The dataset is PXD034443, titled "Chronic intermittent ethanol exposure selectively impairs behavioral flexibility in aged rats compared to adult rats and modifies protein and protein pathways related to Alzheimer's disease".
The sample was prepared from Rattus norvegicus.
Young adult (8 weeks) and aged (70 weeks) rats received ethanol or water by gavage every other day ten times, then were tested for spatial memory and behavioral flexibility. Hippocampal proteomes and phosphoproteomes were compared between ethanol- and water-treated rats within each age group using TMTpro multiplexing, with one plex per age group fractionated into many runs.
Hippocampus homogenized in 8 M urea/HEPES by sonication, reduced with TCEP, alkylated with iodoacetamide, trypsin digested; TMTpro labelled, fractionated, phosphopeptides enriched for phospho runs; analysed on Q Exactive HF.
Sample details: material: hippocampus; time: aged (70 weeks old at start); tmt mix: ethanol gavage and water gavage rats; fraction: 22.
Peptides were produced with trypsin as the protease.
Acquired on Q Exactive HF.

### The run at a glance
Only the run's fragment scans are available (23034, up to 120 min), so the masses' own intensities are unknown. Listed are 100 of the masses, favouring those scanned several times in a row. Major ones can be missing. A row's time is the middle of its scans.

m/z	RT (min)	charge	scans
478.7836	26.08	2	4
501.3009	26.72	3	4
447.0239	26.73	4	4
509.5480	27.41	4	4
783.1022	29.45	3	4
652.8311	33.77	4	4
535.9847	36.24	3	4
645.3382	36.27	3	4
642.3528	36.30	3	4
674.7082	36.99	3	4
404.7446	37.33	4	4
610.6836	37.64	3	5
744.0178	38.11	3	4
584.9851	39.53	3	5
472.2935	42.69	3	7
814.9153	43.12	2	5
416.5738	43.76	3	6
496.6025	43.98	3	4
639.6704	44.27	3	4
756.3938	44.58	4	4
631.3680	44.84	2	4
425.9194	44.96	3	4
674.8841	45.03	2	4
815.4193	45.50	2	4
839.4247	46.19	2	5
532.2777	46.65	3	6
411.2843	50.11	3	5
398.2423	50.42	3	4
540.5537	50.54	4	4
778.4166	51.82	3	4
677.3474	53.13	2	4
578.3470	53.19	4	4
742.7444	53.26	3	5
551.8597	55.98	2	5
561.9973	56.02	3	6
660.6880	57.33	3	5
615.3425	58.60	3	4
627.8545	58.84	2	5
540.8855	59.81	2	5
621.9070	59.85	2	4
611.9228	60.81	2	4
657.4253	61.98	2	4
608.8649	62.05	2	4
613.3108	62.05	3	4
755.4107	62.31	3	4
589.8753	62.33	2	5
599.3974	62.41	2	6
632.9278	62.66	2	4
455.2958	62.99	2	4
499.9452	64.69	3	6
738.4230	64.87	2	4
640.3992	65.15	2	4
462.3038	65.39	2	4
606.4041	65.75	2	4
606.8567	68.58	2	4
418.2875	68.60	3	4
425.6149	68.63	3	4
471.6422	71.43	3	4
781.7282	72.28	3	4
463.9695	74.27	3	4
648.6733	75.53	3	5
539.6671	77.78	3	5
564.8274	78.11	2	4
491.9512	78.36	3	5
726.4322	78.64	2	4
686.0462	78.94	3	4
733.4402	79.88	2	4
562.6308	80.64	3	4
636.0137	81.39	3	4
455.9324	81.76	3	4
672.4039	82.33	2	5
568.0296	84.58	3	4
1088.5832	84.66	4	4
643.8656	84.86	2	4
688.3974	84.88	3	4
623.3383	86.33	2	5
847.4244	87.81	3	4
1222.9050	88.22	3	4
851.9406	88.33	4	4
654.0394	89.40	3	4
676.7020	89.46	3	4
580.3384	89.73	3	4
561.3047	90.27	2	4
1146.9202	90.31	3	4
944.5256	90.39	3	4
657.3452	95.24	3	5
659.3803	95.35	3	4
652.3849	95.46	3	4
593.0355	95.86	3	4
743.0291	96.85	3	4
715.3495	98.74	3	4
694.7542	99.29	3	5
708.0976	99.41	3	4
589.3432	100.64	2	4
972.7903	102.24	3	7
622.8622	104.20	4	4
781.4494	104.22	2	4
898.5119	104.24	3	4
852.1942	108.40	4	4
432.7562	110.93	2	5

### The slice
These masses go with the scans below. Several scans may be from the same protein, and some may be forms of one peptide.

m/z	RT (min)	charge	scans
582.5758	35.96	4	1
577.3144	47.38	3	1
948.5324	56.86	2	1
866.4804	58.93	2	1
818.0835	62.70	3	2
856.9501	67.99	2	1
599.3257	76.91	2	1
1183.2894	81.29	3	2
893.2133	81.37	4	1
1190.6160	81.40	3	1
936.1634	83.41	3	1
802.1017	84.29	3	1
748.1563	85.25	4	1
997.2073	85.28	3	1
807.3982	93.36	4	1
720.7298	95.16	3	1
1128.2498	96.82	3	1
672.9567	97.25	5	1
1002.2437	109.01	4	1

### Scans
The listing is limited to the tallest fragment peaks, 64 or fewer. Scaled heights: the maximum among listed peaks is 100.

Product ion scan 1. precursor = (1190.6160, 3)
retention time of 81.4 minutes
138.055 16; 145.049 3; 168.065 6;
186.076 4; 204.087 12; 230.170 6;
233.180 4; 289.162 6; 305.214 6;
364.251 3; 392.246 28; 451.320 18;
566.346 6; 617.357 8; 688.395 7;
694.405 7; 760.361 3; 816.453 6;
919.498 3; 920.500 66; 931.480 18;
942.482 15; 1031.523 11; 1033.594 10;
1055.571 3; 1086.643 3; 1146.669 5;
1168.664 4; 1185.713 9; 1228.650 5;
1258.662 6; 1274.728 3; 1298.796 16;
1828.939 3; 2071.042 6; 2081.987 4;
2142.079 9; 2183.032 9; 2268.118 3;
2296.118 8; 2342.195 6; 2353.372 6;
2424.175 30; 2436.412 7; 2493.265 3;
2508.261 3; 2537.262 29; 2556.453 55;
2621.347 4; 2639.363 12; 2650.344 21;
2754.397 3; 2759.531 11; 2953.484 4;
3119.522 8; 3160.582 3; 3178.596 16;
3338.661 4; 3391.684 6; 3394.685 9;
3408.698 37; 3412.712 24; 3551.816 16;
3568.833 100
Interpreted peaks: -
Call: unknown

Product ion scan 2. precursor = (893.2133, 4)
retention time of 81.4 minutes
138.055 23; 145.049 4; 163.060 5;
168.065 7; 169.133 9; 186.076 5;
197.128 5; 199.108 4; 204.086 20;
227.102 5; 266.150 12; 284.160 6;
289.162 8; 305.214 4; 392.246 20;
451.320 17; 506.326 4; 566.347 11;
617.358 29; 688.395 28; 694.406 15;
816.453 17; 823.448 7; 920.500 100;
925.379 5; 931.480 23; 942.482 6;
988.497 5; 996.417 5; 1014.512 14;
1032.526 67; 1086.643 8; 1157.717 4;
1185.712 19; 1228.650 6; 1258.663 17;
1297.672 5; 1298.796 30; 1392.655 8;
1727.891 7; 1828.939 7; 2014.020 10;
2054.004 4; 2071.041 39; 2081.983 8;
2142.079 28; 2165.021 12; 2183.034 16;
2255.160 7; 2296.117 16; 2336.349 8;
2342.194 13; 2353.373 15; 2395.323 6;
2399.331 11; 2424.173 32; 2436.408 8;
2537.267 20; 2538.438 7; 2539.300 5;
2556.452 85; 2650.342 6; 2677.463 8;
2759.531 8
Interpreted peaks: -
Call: none found

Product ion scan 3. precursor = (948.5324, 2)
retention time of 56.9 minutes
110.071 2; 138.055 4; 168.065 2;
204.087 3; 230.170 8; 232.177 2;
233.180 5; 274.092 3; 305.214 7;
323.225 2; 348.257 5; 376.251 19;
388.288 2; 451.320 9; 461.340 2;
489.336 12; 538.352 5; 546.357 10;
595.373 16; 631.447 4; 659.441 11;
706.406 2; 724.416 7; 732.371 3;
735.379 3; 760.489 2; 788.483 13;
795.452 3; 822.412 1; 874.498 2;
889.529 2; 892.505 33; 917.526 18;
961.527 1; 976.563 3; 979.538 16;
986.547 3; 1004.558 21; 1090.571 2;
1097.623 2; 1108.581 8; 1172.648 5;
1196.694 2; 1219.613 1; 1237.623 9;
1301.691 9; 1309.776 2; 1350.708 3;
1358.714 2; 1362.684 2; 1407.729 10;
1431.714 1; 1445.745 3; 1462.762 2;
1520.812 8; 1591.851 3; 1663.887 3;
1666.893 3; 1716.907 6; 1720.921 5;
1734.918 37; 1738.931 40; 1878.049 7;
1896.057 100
Interpreted peaks:
y1 451.320
y2 538.352
y3 595.373
y4 724.416
y5 795.452
y6 892.505
y7 979.538
y8 1108.581
y9 1237.623
y10 1350.708
y11 1407.729
y12 1520.812
b1 376.251
b2 489.336
b3 546.357
b4 659.441
b5 788.483
b6 917.526
b7 1004.558
b9 1172.648
b10 1301.691
b11 1358.714
b12 1445.745
y4-H2O 706.406
y6-H2O 874.498
y7-H2O 961.527
y8-H2O 1090.571
y9-H2O 1219.613
b7-H2O 986.547
a1 348.257
a2 461.340
a4 631.447
a5 760.489
a6 889.529
a7 976.563
precursor 1896.057
cleaved tag 305.214
Call: [TMTpro]-ALGLEESPAEGSK[TMTpro]
Confidence in the match: 0.99
Protein: Microtubule-associated protein 1A (Map1a, P34926)

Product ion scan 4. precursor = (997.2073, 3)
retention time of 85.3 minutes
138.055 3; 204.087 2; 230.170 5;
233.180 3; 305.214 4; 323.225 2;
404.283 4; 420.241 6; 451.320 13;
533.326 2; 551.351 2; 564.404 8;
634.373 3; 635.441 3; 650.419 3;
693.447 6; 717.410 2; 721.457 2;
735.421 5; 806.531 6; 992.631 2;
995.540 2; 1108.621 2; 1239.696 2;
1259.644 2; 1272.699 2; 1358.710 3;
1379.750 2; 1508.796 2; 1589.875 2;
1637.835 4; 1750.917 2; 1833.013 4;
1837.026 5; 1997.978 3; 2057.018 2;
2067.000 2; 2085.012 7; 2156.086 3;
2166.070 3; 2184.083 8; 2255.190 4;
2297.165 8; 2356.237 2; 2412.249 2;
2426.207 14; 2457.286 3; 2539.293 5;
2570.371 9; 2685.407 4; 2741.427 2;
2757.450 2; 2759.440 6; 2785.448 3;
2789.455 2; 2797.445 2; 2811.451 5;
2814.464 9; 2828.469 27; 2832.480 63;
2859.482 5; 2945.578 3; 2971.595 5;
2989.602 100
Interpreted peaks:
y1 451.320
y2 564.404
y3 693.447
y4 806.531
y6 992.631
y8 1239.696
y16 2255.190
y17 2356.237
y18 2457.286
y19 2570.371
b1 420.241
b2 533.326
b3 634.373
b4 735.421
b6 995.540
b7 1108.621
b9 1379.750
b10 1508.796
b11 1637.835
b12 1750.917
b14 1997.978
b15 2085.012
b16 2184.083
b17 2297.165
b18 2426.207
b19 2539.293
b4-H2O 717.410
b15-H2O 2067.000
b16-H2O 2166.070
a15 2057.018
a16 2156.086
precursor 2989.602
cleaved tag 305.214
Call: [TMTpro]-DLTTPYIRDEELSC[Carbamidomethyl]SVLELK[TMTpro]
Confidence in the match: 0.99
Protein: Serine protease inhibitor A3K (Serpina3k, P05545)

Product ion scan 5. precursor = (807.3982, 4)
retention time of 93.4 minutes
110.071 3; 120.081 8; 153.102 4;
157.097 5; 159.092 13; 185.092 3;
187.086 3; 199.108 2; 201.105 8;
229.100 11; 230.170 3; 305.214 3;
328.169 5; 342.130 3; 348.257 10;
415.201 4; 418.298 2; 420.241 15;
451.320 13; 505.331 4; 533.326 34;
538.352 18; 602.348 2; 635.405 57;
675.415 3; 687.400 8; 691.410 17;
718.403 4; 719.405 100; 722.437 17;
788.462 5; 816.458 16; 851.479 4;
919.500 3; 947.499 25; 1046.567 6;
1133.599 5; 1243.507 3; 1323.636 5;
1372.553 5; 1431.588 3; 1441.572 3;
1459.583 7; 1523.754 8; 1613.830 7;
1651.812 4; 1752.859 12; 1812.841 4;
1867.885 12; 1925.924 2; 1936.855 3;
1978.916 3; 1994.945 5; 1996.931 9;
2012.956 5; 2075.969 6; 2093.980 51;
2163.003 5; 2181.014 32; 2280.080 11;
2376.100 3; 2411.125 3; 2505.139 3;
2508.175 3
Interpreted peaks: -
Call: no peptide assigned

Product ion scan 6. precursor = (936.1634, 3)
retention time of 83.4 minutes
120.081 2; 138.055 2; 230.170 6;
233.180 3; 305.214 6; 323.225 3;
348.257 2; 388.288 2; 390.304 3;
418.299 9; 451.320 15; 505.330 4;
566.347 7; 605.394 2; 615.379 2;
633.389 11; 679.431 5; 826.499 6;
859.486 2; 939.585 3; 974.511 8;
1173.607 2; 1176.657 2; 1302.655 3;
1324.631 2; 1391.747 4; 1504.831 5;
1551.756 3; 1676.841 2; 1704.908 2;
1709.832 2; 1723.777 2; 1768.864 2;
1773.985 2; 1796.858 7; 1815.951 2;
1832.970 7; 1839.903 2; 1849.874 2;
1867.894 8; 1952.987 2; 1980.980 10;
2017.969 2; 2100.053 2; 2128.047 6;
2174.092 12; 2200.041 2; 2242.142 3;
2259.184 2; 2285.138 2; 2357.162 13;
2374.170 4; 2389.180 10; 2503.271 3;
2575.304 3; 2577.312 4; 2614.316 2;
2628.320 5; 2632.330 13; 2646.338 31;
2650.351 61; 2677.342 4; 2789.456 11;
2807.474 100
Interpreted peaks: -
Call: unknown

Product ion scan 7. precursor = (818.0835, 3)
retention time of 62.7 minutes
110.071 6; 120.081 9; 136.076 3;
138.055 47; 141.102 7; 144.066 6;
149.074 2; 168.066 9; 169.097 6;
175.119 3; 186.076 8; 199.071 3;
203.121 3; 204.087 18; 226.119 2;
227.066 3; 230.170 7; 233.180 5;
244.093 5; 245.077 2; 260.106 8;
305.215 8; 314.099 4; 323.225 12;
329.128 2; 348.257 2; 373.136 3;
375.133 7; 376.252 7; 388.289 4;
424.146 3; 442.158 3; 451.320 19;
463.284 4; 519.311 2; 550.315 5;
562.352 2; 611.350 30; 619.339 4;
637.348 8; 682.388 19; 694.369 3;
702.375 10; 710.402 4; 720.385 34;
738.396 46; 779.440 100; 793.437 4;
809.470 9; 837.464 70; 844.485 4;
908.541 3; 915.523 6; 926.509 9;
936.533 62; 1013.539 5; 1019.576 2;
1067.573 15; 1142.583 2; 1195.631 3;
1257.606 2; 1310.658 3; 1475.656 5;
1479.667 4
Interpreted peaks:
y1 451.320
y2 611.350
y3 682.388
y4 779.440
y5 926.509
y6 1013.539
y7 1142.583
y8 1257.606
b1 376.252
b2 463.284
b3 550.315
b4 637.348
b5 738.396
b6 837.464
b7 936.533
b8 1067.573
b9 1195.631
b10 1310.658
b4-H2O 619.339
b5-H2O 720.385
a1 348.257
a5 710.402
a6 809.470
a7 908.541
PA-CO internal 141.102
PA internal 169.097
DE-H2O internal 227.066
QD internal 244.093
DE internal 245.077
MQ internal 260.106
PAC[Carbamidomethyl] internal 329.128
QDE internal 373.136
MQD internal 375.133
imm F 120.081
cleaved tag 305.215
Call: [TMTpro]-ASSSTVVMQDESFPAC[Carbamidomethyl]K[TMTpro]
Confidence in the match: 0.99
Protein: Microtubule-associated protein 1A (Map1a, P34926) (or a close relative)

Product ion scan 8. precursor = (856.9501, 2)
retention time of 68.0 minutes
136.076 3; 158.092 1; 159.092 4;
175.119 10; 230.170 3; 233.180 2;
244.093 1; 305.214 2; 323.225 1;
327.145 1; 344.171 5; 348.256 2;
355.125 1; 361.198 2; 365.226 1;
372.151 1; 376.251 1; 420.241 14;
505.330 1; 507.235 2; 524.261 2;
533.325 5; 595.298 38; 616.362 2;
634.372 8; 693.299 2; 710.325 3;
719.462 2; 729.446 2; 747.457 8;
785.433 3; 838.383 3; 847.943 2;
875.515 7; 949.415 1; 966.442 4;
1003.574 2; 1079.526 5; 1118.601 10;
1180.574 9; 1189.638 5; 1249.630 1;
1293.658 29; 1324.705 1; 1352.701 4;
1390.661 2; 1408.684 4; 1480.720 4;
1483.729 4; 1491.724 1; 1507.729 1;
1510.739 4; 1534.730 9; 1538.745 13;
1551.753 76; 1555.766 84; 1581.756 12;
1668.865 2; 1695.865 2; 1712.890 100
Interpreted peaks:
y1 175.119
y2 361.198
y3 524.261
y4 595.298
y5 710.325
y6 838.383
y7 966.442
y8 1079.526
y9 1180.574
y10 1293.658
b1 420.241
b2 533.325
b3 634.372
b4 747.457
b5 875.515
b6 1003.574
b7 1118.601
b8 1189.638
b9 1352.701
y1-NH3 158.092
y2-NH3 344.171
y3-NH3 507.235
y5-NH3 693.299
y7-NH3 949.415
b3-H2O 616.362
b4-H2O 729.446
a2 505.330
a4 719.462
a9 1324.705
precursor-H2O++ 847.943
precursor 1712.890
QQD internal 372.151
imm Y 136.076
imm W 159.092
cleaved tag 305.214
Call: [TMTpro]-DITLQQDAYWR
Confidence in the match: 0.99
Protein: Microtubule-associated protein 1A (Map1a, P34926)

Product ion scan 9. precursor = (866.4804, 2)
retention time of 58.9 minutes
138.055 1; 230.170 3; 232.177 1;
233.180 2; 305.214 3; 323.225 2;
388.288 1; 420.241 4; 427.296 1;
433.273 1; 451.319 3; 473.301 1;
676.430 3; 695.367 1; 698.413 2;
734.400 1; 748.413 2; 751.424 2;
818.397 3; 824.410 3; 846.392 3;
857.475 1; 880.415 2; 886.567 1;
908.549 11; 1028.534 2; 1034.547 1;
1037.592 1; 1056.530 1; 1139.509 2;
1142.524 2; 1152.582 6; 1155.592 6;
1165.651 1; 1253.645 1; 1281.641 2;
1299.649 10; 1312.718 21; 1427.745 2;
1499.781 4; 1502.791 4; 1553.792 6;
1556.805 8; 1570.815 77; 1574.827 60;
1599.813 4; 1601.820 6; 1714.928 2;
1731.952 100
Interpreted peaks:
y1 451.319
y3 676.430
y5 886.567
y6 1037.592
y7 1165.651
y8 1312.718
b1 420.241
b3 695.367
b4 846.392
b6 1056.530
b8 1281.641
a4 818.397
a6 1028.534
a8 1253.645
precursor-H2O++ 857.475
precursor 1731.952
cleaved tag 305.214
Call: [TMTpro]-DFQEPLPQK[TMTpro], carrying a sodium ion in place of a proton (+21.982 Da) at an undetermined site
Confidence in the match: 0.40
Protein: Microtubule-associated protein 1A (Map1a, P34926), if the peptide is right

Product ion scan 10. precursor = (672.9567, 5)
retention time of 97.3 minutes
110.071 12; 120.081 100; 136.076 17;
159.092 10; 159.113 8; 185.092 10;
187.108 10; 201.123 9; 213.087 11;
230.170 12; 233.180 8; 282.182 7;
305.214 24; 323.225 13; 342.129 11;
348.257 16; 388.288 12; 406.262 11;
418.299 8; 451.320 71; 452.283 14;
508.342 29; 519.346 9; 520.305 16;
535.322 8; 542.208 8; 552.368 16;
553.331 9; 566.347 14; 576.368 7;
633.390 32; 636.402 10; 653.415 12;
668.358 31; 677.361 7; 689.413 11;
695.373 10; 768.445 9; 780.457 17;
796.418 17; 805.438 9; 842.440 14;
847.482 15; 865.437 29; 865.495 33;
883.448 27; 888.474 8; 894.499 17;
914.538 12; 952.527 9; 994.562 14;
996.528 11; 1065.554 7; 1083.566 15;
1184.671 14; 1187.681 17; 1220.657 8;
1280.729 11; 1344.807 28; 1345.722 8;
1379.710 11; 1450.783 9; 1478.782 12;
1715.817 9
Interpreted peaks:
y1 451.320
y2 552.368
y3 653.415
y4 768.445
y5 865.495
y6 952.527
b1 452.283
b2 553.331
b3 668.358
b4 796.418
b5 883.448
b6 996.528
b7 1083.566
y5-H2O 847.482
b2-H2O 535.322
b5-H2O 865.437
b7-H2O 1065.554
SV-CO internal 159.113
SP internal 185.092
SV internal 187.108
SL internal 201.123
PD internal 213.087
PED internal 342.129
PEDAE internal 542.208
imm F 120.081
cleaved tag 305.214
Call: [TMTpro]-FTDQSLSPEDAESLSVLSVVSPDTTK[TMTpro]
Confidence in the match: 0.99
Protein: Microtubule-associated protein 1A (Map1a, P34926)

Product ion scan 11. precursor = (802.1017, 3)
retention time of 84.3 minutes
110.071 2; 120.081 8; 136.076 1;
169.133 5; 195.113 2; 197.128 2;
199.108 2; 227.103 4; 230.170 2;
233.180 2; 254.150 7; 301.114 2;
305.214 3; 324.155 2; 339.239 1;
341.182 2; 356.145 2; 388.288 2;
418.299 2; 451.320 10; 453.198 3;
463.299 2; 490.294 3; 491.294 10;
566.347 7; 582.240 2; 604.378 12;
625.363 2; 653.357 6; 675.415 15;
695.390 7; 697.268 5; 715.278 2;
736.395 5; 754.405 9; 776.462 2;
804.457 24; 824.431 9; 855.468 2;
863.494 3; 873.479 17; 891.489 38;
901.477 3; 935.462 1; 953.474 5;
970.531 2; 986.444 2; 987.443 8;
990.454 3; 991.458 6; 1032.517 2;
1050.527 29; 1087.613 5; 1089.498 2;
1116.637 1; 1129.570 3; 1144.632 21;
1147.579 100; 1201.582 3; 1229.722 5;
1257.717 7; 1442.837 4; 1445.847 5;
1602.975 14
Interpreted peaks:
y1 451.320
y2 566.347
y3 695.390
y4 824.431
y5 953.474
y6 1050.527
y7 1147.579
b1 491.294
b2 604.378
b3 675.415
b4 804.457
b5 891.489
b7 1087.613
b8 1144.632
b9 1257.717
y5-H2O 935.462
y6-H2O 1032.517
y7-H2O 1129.570
b5-H2O 873.479
b6-H2O 970.531
a1 463.299
a4 776.462
a5 863.494
a8 1116.637
a9 1229.722
PV-CO internal 169.133
PP internal 195.113
PV internal 197.128
PE-CO internal 199.108
PE internal 227.103
PVG internal 254.150
PPE internal 324.155
SPVG internal 341.182
PEE internal 356.145
PPEE internal 453.198
PPEEE internal 582.240
PPEEED internal 697.268
cleaved tag 305.214
Call: [TMTpro]-WLAESPVGLPPEEEDK[TMTpro]
Confidence in the match: 0.99
Protein: Microtubule-associated protein 1A (Map1a, P34926)

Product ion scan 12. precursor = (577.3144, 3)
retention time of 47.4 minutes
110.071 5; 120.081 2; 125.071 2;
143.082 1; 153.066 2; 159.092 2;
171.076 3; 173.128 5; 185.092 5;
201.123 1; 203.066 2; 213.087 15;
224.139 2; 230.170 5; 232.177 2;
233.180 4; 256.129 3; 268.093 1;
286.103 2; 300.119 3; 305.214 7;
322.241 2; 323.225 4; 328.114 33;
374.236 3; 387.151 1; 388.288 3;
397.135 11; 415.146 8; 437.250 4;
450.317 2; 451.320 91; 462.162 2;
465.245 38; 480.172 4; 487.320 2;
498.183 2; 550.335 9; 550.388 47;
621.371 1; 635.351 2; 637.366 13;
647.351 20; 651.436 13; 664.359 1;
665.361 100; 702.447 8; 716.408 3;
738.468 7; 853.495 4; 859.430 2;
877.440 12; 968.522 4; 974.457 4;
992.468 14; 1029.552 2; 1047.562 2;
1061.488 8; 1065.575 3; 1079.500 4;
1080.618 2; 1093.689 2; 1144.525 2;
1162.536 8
Interpreted peaks:
y1 451.320
y2 550.388
y3 651.436
y4 738.468
y5 853.495
y6 968.522
y7 1065.575
b1 465.245
b3 665.361
b5 877.440
b6 992.468
b7 1079.500
y7-H2O 1047.562
b3-H2O 647.351
b5-H2O 859.430
b6-H2O 974.457
b7-H2O 1061.488
b8-H2O 1162.536
a1 437.250
a2 550.335
a3 637.366
LS-CO internal 173.128
SP internal 185.092
LS internal 201.123
DS internal 203.066
PD internal 213.087
SPD internal 300.119
PDD internal 328.114
SPDD internal 415.146
cleaved tag 305.214
Call: [TMTpro]-C[Carbamidomethyl]LSPDDSTVK[TMTpro]
Confidence in the match: 0.99
Protein: Microtubule-associated protein 1A (Map1a, P34926)

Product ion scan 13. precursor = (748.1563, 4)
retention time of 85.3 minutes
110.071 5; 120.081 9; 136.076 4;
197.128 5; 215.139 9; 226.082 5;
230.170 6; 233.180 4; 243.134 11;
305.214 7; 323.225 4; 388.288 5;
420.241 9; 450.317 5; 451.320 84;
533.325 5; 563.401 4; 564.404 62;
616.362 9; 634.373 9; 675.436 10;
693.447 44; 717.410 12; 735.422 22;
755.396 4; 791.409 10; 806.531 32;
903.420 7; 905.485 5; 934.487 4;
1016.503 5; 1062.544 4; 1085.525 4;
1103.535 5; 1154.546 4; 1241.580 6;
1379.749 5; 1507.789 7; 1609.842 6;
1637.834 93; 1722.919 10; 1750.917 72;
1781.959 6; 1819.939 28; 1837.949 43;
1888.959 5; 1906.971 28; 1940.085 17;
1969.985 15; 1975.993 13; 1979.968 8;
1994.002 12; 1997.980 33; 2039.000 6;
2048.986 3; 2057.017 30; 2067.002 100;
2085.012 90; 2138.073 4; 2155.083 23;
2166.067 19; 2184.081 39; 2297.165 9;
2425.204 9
Same neutral mass as scan 4, in a different charge state and at about the same time. Recurring here: that scan's b14, b15, b16, b17, y1, y2, y3 and y4.
Interpreted peaks:
y1 451.320
y2 564.404
y3 693.447
y4 806.531
b1 420.241
b2 533.325
b3 634.373
b4 735.422
b9 1379.749
b11 1637.834
b12 1750.917
b13 1837.949
b14 1997.980
b15 2085.012
b16 2184.081
b17 2297.165
y3-H2O 675.436
b3-H2O 616.362
b4-H2O 717.410
b13-H2O 1819.939
b14-H2O 1979.968
b15-H2O 2067.002
b16-H2O 2166.067
a11 1609.842
a12 1722.919
a14 1969.985
a15 2057.017
LT-H2O internal 197.128
LT internal 215.139
EL internal 243.134
imm Y 136.076
cleaved tag 305.214
Call: [TMTpro]-DLTTPYIRDEELSC[Carbamidomethyl]SVLELK[TMTpro]
Confidence in the match: 0.99
Protein: Serine protease inhibitor A3K (Serpina3k, P05545)

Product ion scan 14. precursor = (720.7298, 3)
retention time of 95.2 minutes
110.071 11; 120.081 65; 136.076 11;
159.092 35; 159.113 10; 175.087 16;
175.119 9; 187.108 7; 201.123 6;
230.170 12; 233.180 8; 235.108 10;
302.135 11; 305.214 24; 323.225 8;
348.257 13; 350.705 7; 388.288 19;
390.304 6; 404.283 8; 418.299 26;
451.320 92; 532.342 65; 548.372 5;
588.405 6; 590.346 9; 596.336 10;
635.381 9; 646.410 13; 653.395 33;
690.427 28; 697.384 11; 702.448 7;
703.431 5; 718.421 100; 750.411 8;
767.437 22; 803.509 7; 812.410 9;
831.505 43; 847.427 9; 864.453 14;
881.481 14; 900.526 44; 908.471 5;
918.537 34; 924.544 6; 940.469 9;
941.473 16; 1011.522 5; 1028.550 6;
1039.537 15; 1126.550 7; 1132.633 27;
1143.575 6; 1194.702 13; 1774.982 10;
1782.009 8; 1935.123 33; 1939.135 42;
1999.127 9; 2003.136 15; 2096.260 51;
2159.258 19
Interpreted peaks:
y1 451.320
y2 653.395
y3 767.437
y4 881.481
y5 1028.550
y6 1143.575
b1 418.299
b2 532.342
b3 718.421
b4 831.505
b5 918.537
b7 1132.633
y2-H2O 635.381
y3-NH3 750.411
y4-NH3 864.453
y5-NH3 1011.522
y6-NH3 1126.550
b5-H2O 900.526
a1 390.304
a3 690.427
a4 803.509
SV-CO internal 159.113
SV internal 187.108
LS internal 201.123
SVD internal 302.135
imm F 120.081
imm W 159.092
cleaved tag 305.214
Call: [TMTpro]-LNWLSVDFNNW[Oxidation]K[TMTpro]
Confidence in the match: 0.90
Protein: Prostaglandin E synthase 3 (Ptges3, P83868)

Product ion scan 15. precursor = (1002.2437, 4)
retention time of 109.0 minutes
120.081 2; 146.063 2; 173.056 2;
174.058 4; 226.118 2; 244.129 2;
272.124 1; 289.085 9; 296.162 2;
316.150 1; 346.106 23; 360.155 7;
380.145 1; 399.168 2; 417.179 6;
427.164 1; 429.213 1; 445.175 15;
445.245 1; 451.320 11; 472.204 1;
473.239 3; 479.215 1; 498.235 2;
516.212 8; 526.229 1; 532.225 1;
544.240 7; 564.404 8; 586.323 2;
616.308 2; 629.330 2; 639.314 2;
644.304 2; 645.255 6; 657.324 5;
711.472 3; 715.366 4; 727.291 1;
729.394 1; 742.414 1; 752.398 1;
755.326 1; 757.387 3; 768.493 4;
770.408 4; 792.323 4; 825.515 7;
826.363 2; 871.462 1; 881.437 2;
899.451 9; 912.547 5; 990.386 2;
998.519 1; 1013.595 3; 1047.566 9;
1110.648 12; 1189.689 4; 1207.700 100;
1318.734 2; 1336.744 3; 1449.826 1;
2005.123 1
Interpreted peaks:
y1 451.320
y2 564.404
y3 711.472
y4 768.493
y5 825.515
y6 912.547
y7 1013.595
y8 1110.648
y9 1207.700
y10 1336.744
y11 1449.826
b1 174.058
b2 289.085
b3 346.106
b4 445.175
b5 516.212
b6 645.255
b7 792.323
y9-H2O 1189.689
y10-H2O 1318.734
b4-H2O 427.164
b9-H2O 990.386
a1 146.063
a4 417.179
DG internal 173.056
DGV internal 272.124
PPT internal 296.162
VSE internal 316.150
PFD internal 360.155
SEY internal 380.145
PSPF internal 429.213
PFDL internal 473.239
SEYV internal 479.215
PSPFD internal 544.240
PFDLL internal 586.323
PSPFDL internal 657.324
PFDLLE internal 715.366
imm F 120.081
Call: [Acetyl]-MDGVAEFSEYVSETVDVPSPFDLLEPPTSGGFLK[TMTpro]
Confidence in the match: 0.99
Protein: Microtubule-associated protein 1A (Map1a, P34926)

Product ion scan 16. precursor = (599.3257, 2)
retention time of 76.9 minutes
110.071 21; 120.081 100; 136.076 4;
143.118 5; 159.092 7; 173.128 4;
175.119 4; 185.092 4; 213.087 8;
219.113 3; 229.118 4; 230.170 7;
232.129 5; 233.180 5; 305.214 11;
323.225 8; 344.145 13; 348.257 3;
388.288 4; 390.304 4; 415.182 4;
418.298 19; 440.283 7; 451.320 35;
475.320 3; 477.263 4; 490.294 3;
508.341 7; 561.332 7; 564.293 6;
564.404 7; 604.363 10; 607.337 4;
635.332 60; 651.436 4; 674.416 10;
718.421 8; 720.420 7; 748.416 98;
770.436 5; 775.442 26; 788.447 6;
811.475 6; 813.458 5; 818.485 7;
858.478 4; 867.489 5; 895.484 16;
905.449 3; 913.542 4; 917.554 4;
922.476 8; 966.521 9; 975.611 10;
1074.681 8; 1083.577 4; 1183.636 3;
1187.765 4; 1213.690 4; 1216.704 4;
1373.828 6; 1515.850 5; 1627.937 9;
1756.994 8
Interpreted peaks:
y2 232.129
b2 477.263
b3 564.293
b4 635.332
b5 748.416
b6 895.484
b7 966.521
a4 607.337
a5 720.420
a6 867.489
FA internal 219.113
imm F 120.081
cleaved tag 305.214
Call: [TMTpro]-GDSALFAVN
Confidence in the match: 0.98
Protein: Microtubule-associated protein 1A (Map1a, P34926) (or a close relative)

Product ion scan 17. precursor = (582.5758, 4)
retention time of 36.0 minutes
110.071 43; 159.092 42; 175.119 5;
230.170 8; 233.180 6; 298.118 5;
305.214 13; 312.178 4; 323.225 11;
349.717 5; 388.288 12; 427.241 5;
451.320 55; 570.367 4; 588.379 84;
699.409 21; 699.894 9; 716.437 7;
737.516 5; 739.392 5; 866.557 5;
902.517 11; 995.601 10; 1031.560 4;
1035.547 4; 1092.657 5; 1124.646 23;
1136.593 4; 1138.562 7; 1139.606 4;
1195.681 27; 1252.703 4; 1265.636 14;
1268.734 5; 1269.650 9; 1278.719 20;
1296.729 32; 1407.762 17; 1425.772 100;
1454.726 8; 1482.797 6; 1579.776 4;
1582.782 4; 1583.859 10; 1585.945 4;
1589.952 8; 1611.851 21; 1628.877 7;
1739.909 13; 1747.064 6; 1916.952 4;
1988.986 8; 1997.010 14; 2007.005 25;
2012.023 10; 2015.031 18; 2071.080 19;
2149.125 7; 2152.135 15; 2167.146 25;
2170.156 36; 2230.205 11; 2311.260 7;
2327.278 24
Interpreted peaks:
y1 451.320
y2 588.379
y3 716.437
y4 902.517
y5 1031.560
b1 737.516
b2 866.557
b3 995.601
b4 1124.646
b5 1195.681
b6 1296.729
b7 1425.772
b8 1611.851
b9 1739.909
y2-H2O 570.367
y3-NH3 699.409
b6-H2O 1278.719
b7-H2O 1407.762
a6 1268.734
a8 1583.859
precursor 2327.278
imm H 110.071
imm W 159.092
cleaved tag 305.214
Call: [TMTpro]-K[TMTpro]EEEATEWQHK[TMTpro]
Confidence in the match: 0.99
Protein: Radixin (Rdx, Q5PQK5)

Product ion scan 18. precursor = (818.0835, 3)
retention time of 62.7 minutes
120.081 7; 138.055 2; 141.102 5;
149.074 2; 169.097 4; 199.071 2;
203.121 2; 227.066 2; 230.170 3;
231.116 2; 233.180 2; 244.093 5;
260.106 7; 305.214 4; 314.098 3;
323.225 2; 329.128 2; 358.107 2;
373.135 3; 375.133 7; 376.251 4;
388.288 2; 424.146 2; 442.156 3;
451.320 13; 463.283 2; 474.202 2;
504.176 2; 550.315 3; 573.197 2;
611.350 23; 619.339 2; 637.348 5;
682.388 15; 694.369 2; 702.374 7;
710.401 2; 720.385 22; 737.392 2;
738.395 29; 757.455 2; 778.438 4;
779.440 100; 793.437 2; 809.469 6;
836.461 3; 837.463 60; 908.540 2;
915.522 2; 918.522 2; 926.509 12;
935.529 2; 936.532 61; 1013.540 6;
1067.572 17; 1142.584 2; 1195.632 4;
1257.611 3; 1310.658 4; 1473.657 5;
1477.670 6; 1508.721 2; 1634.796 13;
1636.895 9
The same precursor as scan 7 and at about the same time. Recurring here: that scan's y1, y2, y3, y4, y5, y6, y7 and y8.
Interpreted peaks:
y1 451.320
y2 611.350
y3 682.388
y4 779.440
y5 926.509
y6 1013.540
y7 1142.584
y8 1257.611
b1 376.251
b2 463.283
b3 550.315
b4 637.348
b5 738.395
b6 837.463
b7 936.532
b8 1067.572
b9 1195.632
b10 1310.658
b4-H2O 619.339
b5-H2O 720.385
b7-H2O 918.522
b12-H2O 1508.721
a5 710.401
a6 809.469
a7 908.540
PA-CO internal 141.102
PA internal 169.097
VM-CO internal 203.121
VM internal 231.116
QD internal 244.093
MQ internal 260.106
PAC[Carbamidomethyl] internal 329.128
QDE internal 373.135
MQD internal 375.133
VMQD internal 474.202
MQDE internal 504.176
imm F 120.081
cleaved tag 305.214
Call: [TMTpro]-ASSSTVVMQDESFPAC[Carbamidomethyl]K[TMTpro]
Confidence in the match: 0.99
Protein: Microtubule-associated protein 1A (Map1a, P34926) (or a close relative)

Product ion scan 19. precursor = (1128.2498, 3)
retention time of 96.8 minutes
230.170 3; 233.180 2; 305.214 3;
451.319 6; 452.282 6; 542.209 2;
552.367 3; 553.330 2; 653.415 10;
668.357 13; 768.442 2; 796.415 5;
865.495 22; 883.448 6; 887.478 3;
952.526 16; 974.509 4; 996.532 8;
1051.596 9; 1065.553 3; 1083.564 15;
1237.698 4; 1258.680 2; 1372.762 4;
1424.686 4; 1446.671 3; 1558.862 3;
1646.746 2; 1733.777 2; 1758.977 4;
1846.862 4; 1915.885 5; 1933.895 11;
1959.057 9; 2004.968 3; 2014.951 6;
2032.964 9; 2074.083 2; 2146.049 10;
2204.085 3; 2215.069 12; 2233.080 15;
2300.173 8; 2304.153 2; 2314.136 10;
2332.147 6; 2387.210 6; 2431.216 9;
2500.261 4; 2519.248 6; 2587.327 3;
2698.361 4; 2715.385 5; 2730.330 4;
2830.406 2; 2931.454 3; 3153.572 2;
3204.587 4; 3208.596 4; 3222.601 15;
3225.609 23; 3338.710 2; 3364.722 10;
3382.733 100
Relative to scan 10, the neutral mass is about 21.98 Da heavier. Recurring here: scan 10's b6, b7, y1, y2, y3, y4, y5 and y6.
Interpreted peaks:
y1 451.319
y2 552.367
y3 653.415
y4 768.442
y5 865.495
y6 952.526
y7 1051.596
y9 1237.698
y16 1959.057
y17 2074.083
y19 2300.173
y20 2387.210
y22 2587.327
y23 2715.385
y24 2830.406
y25 2931.454
b1 452.282
b2 553.330
b3 668.357
b4 796.415
b5 883.448
b6 996.532
b7 1083.564
b10 1424.686
b12 1646.746
b13 1733.777
b14 1846.862
b15 1933.895
b16 2032.964
b17 2146.049
b18 2233.080
b19 2332.147
b20 2431.216
b23 2730.330
y23-NH3 2698.361
b7-H2O 1065.553
b15-H2O 1915.885
b16-H2O 2014.951
b18-H2O 2215.069
b19-H2O 2314.136
a16 2004.968
a19 2304.153
precursor 3382.733
cleaved tag 305.214
Call: [TMTpro]-FTDQSLSPEDAESLSVLSVVSPDTTK[TMTpro] with a sodium ion in place of a proton (+21.982 Da) (unlocalised)
Confidence in the match: 0.90
Protein: Microtubule-associated protein 1A (Map1a, P34926)

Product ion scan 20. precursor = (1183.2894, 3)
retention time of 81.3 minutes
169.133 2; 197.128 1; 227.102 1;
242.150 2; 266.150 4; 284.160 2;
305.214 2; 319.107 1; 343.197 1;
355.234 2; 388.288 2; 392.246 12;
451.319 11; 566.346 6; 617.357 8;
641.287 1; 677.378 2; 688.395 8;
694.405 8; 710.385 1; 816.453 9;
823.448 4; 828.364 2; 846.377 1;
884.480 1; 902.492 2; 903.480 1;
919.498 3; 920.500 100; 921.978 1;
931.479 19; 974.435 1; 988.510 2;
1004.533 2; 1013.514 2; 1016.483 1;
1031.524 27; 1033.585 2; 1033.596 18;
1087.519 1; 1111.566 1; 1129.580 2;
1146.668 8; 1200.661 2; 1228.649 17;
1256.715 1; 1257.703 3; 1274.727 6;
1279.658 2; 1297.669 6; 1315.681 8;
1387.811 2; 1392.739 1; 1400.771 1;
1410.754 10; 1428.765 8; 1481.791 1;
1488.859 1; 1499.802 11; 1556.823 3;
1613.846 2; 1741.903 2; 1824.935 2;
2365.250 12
Interpreted peaks:
y1 451.319
y2 566.346
y3 694.405
y4 823.448
y5 920.500
y6 1033.585
y7 1146.668
y8 1274.727
y9 1387.811
y10 1488.859
b1 392.246
b3 617.357
b4 688.395
b5 816.453
b6 931.479
b8 1129.580
b9 1228.649
b10 1315.681
b11 1428.765
b12 1499.802
b13 1556.823
b14 1613.846
b15 1741.903
y3-NH3 677.378
y5-H2O 902.492
y5-NH3 903.480
y8-H2O 1256.715
y8-NH3 1257.703
b8-H2O 1111.566
b10-H2O 1297.669
b11-H2O 1410.754
b12-H2O 1481.791
b16-H2O 1824.935
a9 1200.661
a11 1400.771
PV-CO internal 169.133
PV internal 197.128
PE internal 227.102
IQ internal 242.150
PVS-H2O internal 266.150
PVS internal 284.160
TGC[Carbamidomethyl] internal 319.107
TIQ internal 343.197
IQL internal 355.234
PQAQDT internal 641.287
cleaved tag 305.214
Call: [TMTpro]-SPQAQDTPVSIAGGQTGC[Carbamidomethyl]TIQLLPEQDK[TMTpro]
Confidence in the match: 0.99
Protein: a variant or close relative of Microtubule-associated protein 1A (Map1a, P34926)

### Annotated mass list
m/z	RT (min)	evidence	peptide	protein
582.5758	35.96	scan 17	[TMTpro]-K[TMTpro]EEEATEWQHK[TMTpro]	Rdx
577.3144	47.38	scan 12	[TMTpro]-C[Carbamidomethyl]LSPDDSTVK[TMTpro]	Map1a
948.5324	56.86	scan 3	[TMTpro]-ALGLEESPAEGSK[TMTpro]	Map1a
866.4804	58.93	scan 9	[TMTpro]-DFQEPLPQK[TMTpro] plus a sodium ion in place of a proton (+21.982 Da), site not determined (only a guess)	Map1a, if the peptide is right
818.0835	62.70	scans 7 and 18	[TMTpro]-ASSSTVVMQDESFPAC[Carbamidomethyl]K[TMTpro]	Map1a (or a close relative)
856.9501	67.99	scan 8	[TMTpro]-DITLQQDAYWR	Map1a
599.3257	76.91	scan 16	[TMTpro]-GDSALFAVN	Map1a (or a close relative)
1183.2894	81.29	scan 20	[TMTpro]-SPQAQDTPVSIAGGQTGC[Carbamidomethyl]TIQLLPEQDK[TMTpro]	a variant or close relative of Map1a
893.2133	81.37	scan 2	no label	-
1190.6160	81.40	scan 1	no label	-
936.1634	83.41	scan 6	no label	-
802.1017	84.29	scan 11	[TMTpro]-WLAESPVGLPPEEEDK[TMTpro]	Map1a
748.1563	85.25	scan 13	[TMTpro]-DLTTPYIRDEELSC[Carbamidomethyl]SVLELK[TMTpro]	Serpina3k
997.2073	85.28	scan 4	[TMTpro]-DLTTPYIRDEELSC[Carbamidomethyl]SVLELK[TMTpro]	Serpina3k
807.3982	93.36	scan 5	no label	-
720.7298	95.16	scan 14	[TMTpro]-LNWLSVDFNNW[Oxidation]K[TMTpro]	Ptges3
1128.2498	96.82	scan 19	[TMTpro]-FTDQSLSPEDAESLSVLSVVSPDTTK[TMTpro] and a sodium ion in place of a proton (+21.982 Da), position not fixed by the fragments	Map1a
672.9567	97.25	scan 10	[TMTpro]-FTDQSLSPEDAESLSVLSVVSPDTTK[TMTpro]	Map1a
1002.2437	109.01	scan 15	[Acetyl]-MDGVAEFSEYVSETVDVPSPFDLLEPPTSGGFLK[TMTpro]	Map1a

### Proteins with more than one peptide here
- Scans 3, 7, 8, 10, 11, 12, 15, 16, 18, 19 and 20: 9 peptides of Microtubule-associated protein 1A (Map1a, P34926) or of its close relatives. Scan 9 may belong here too.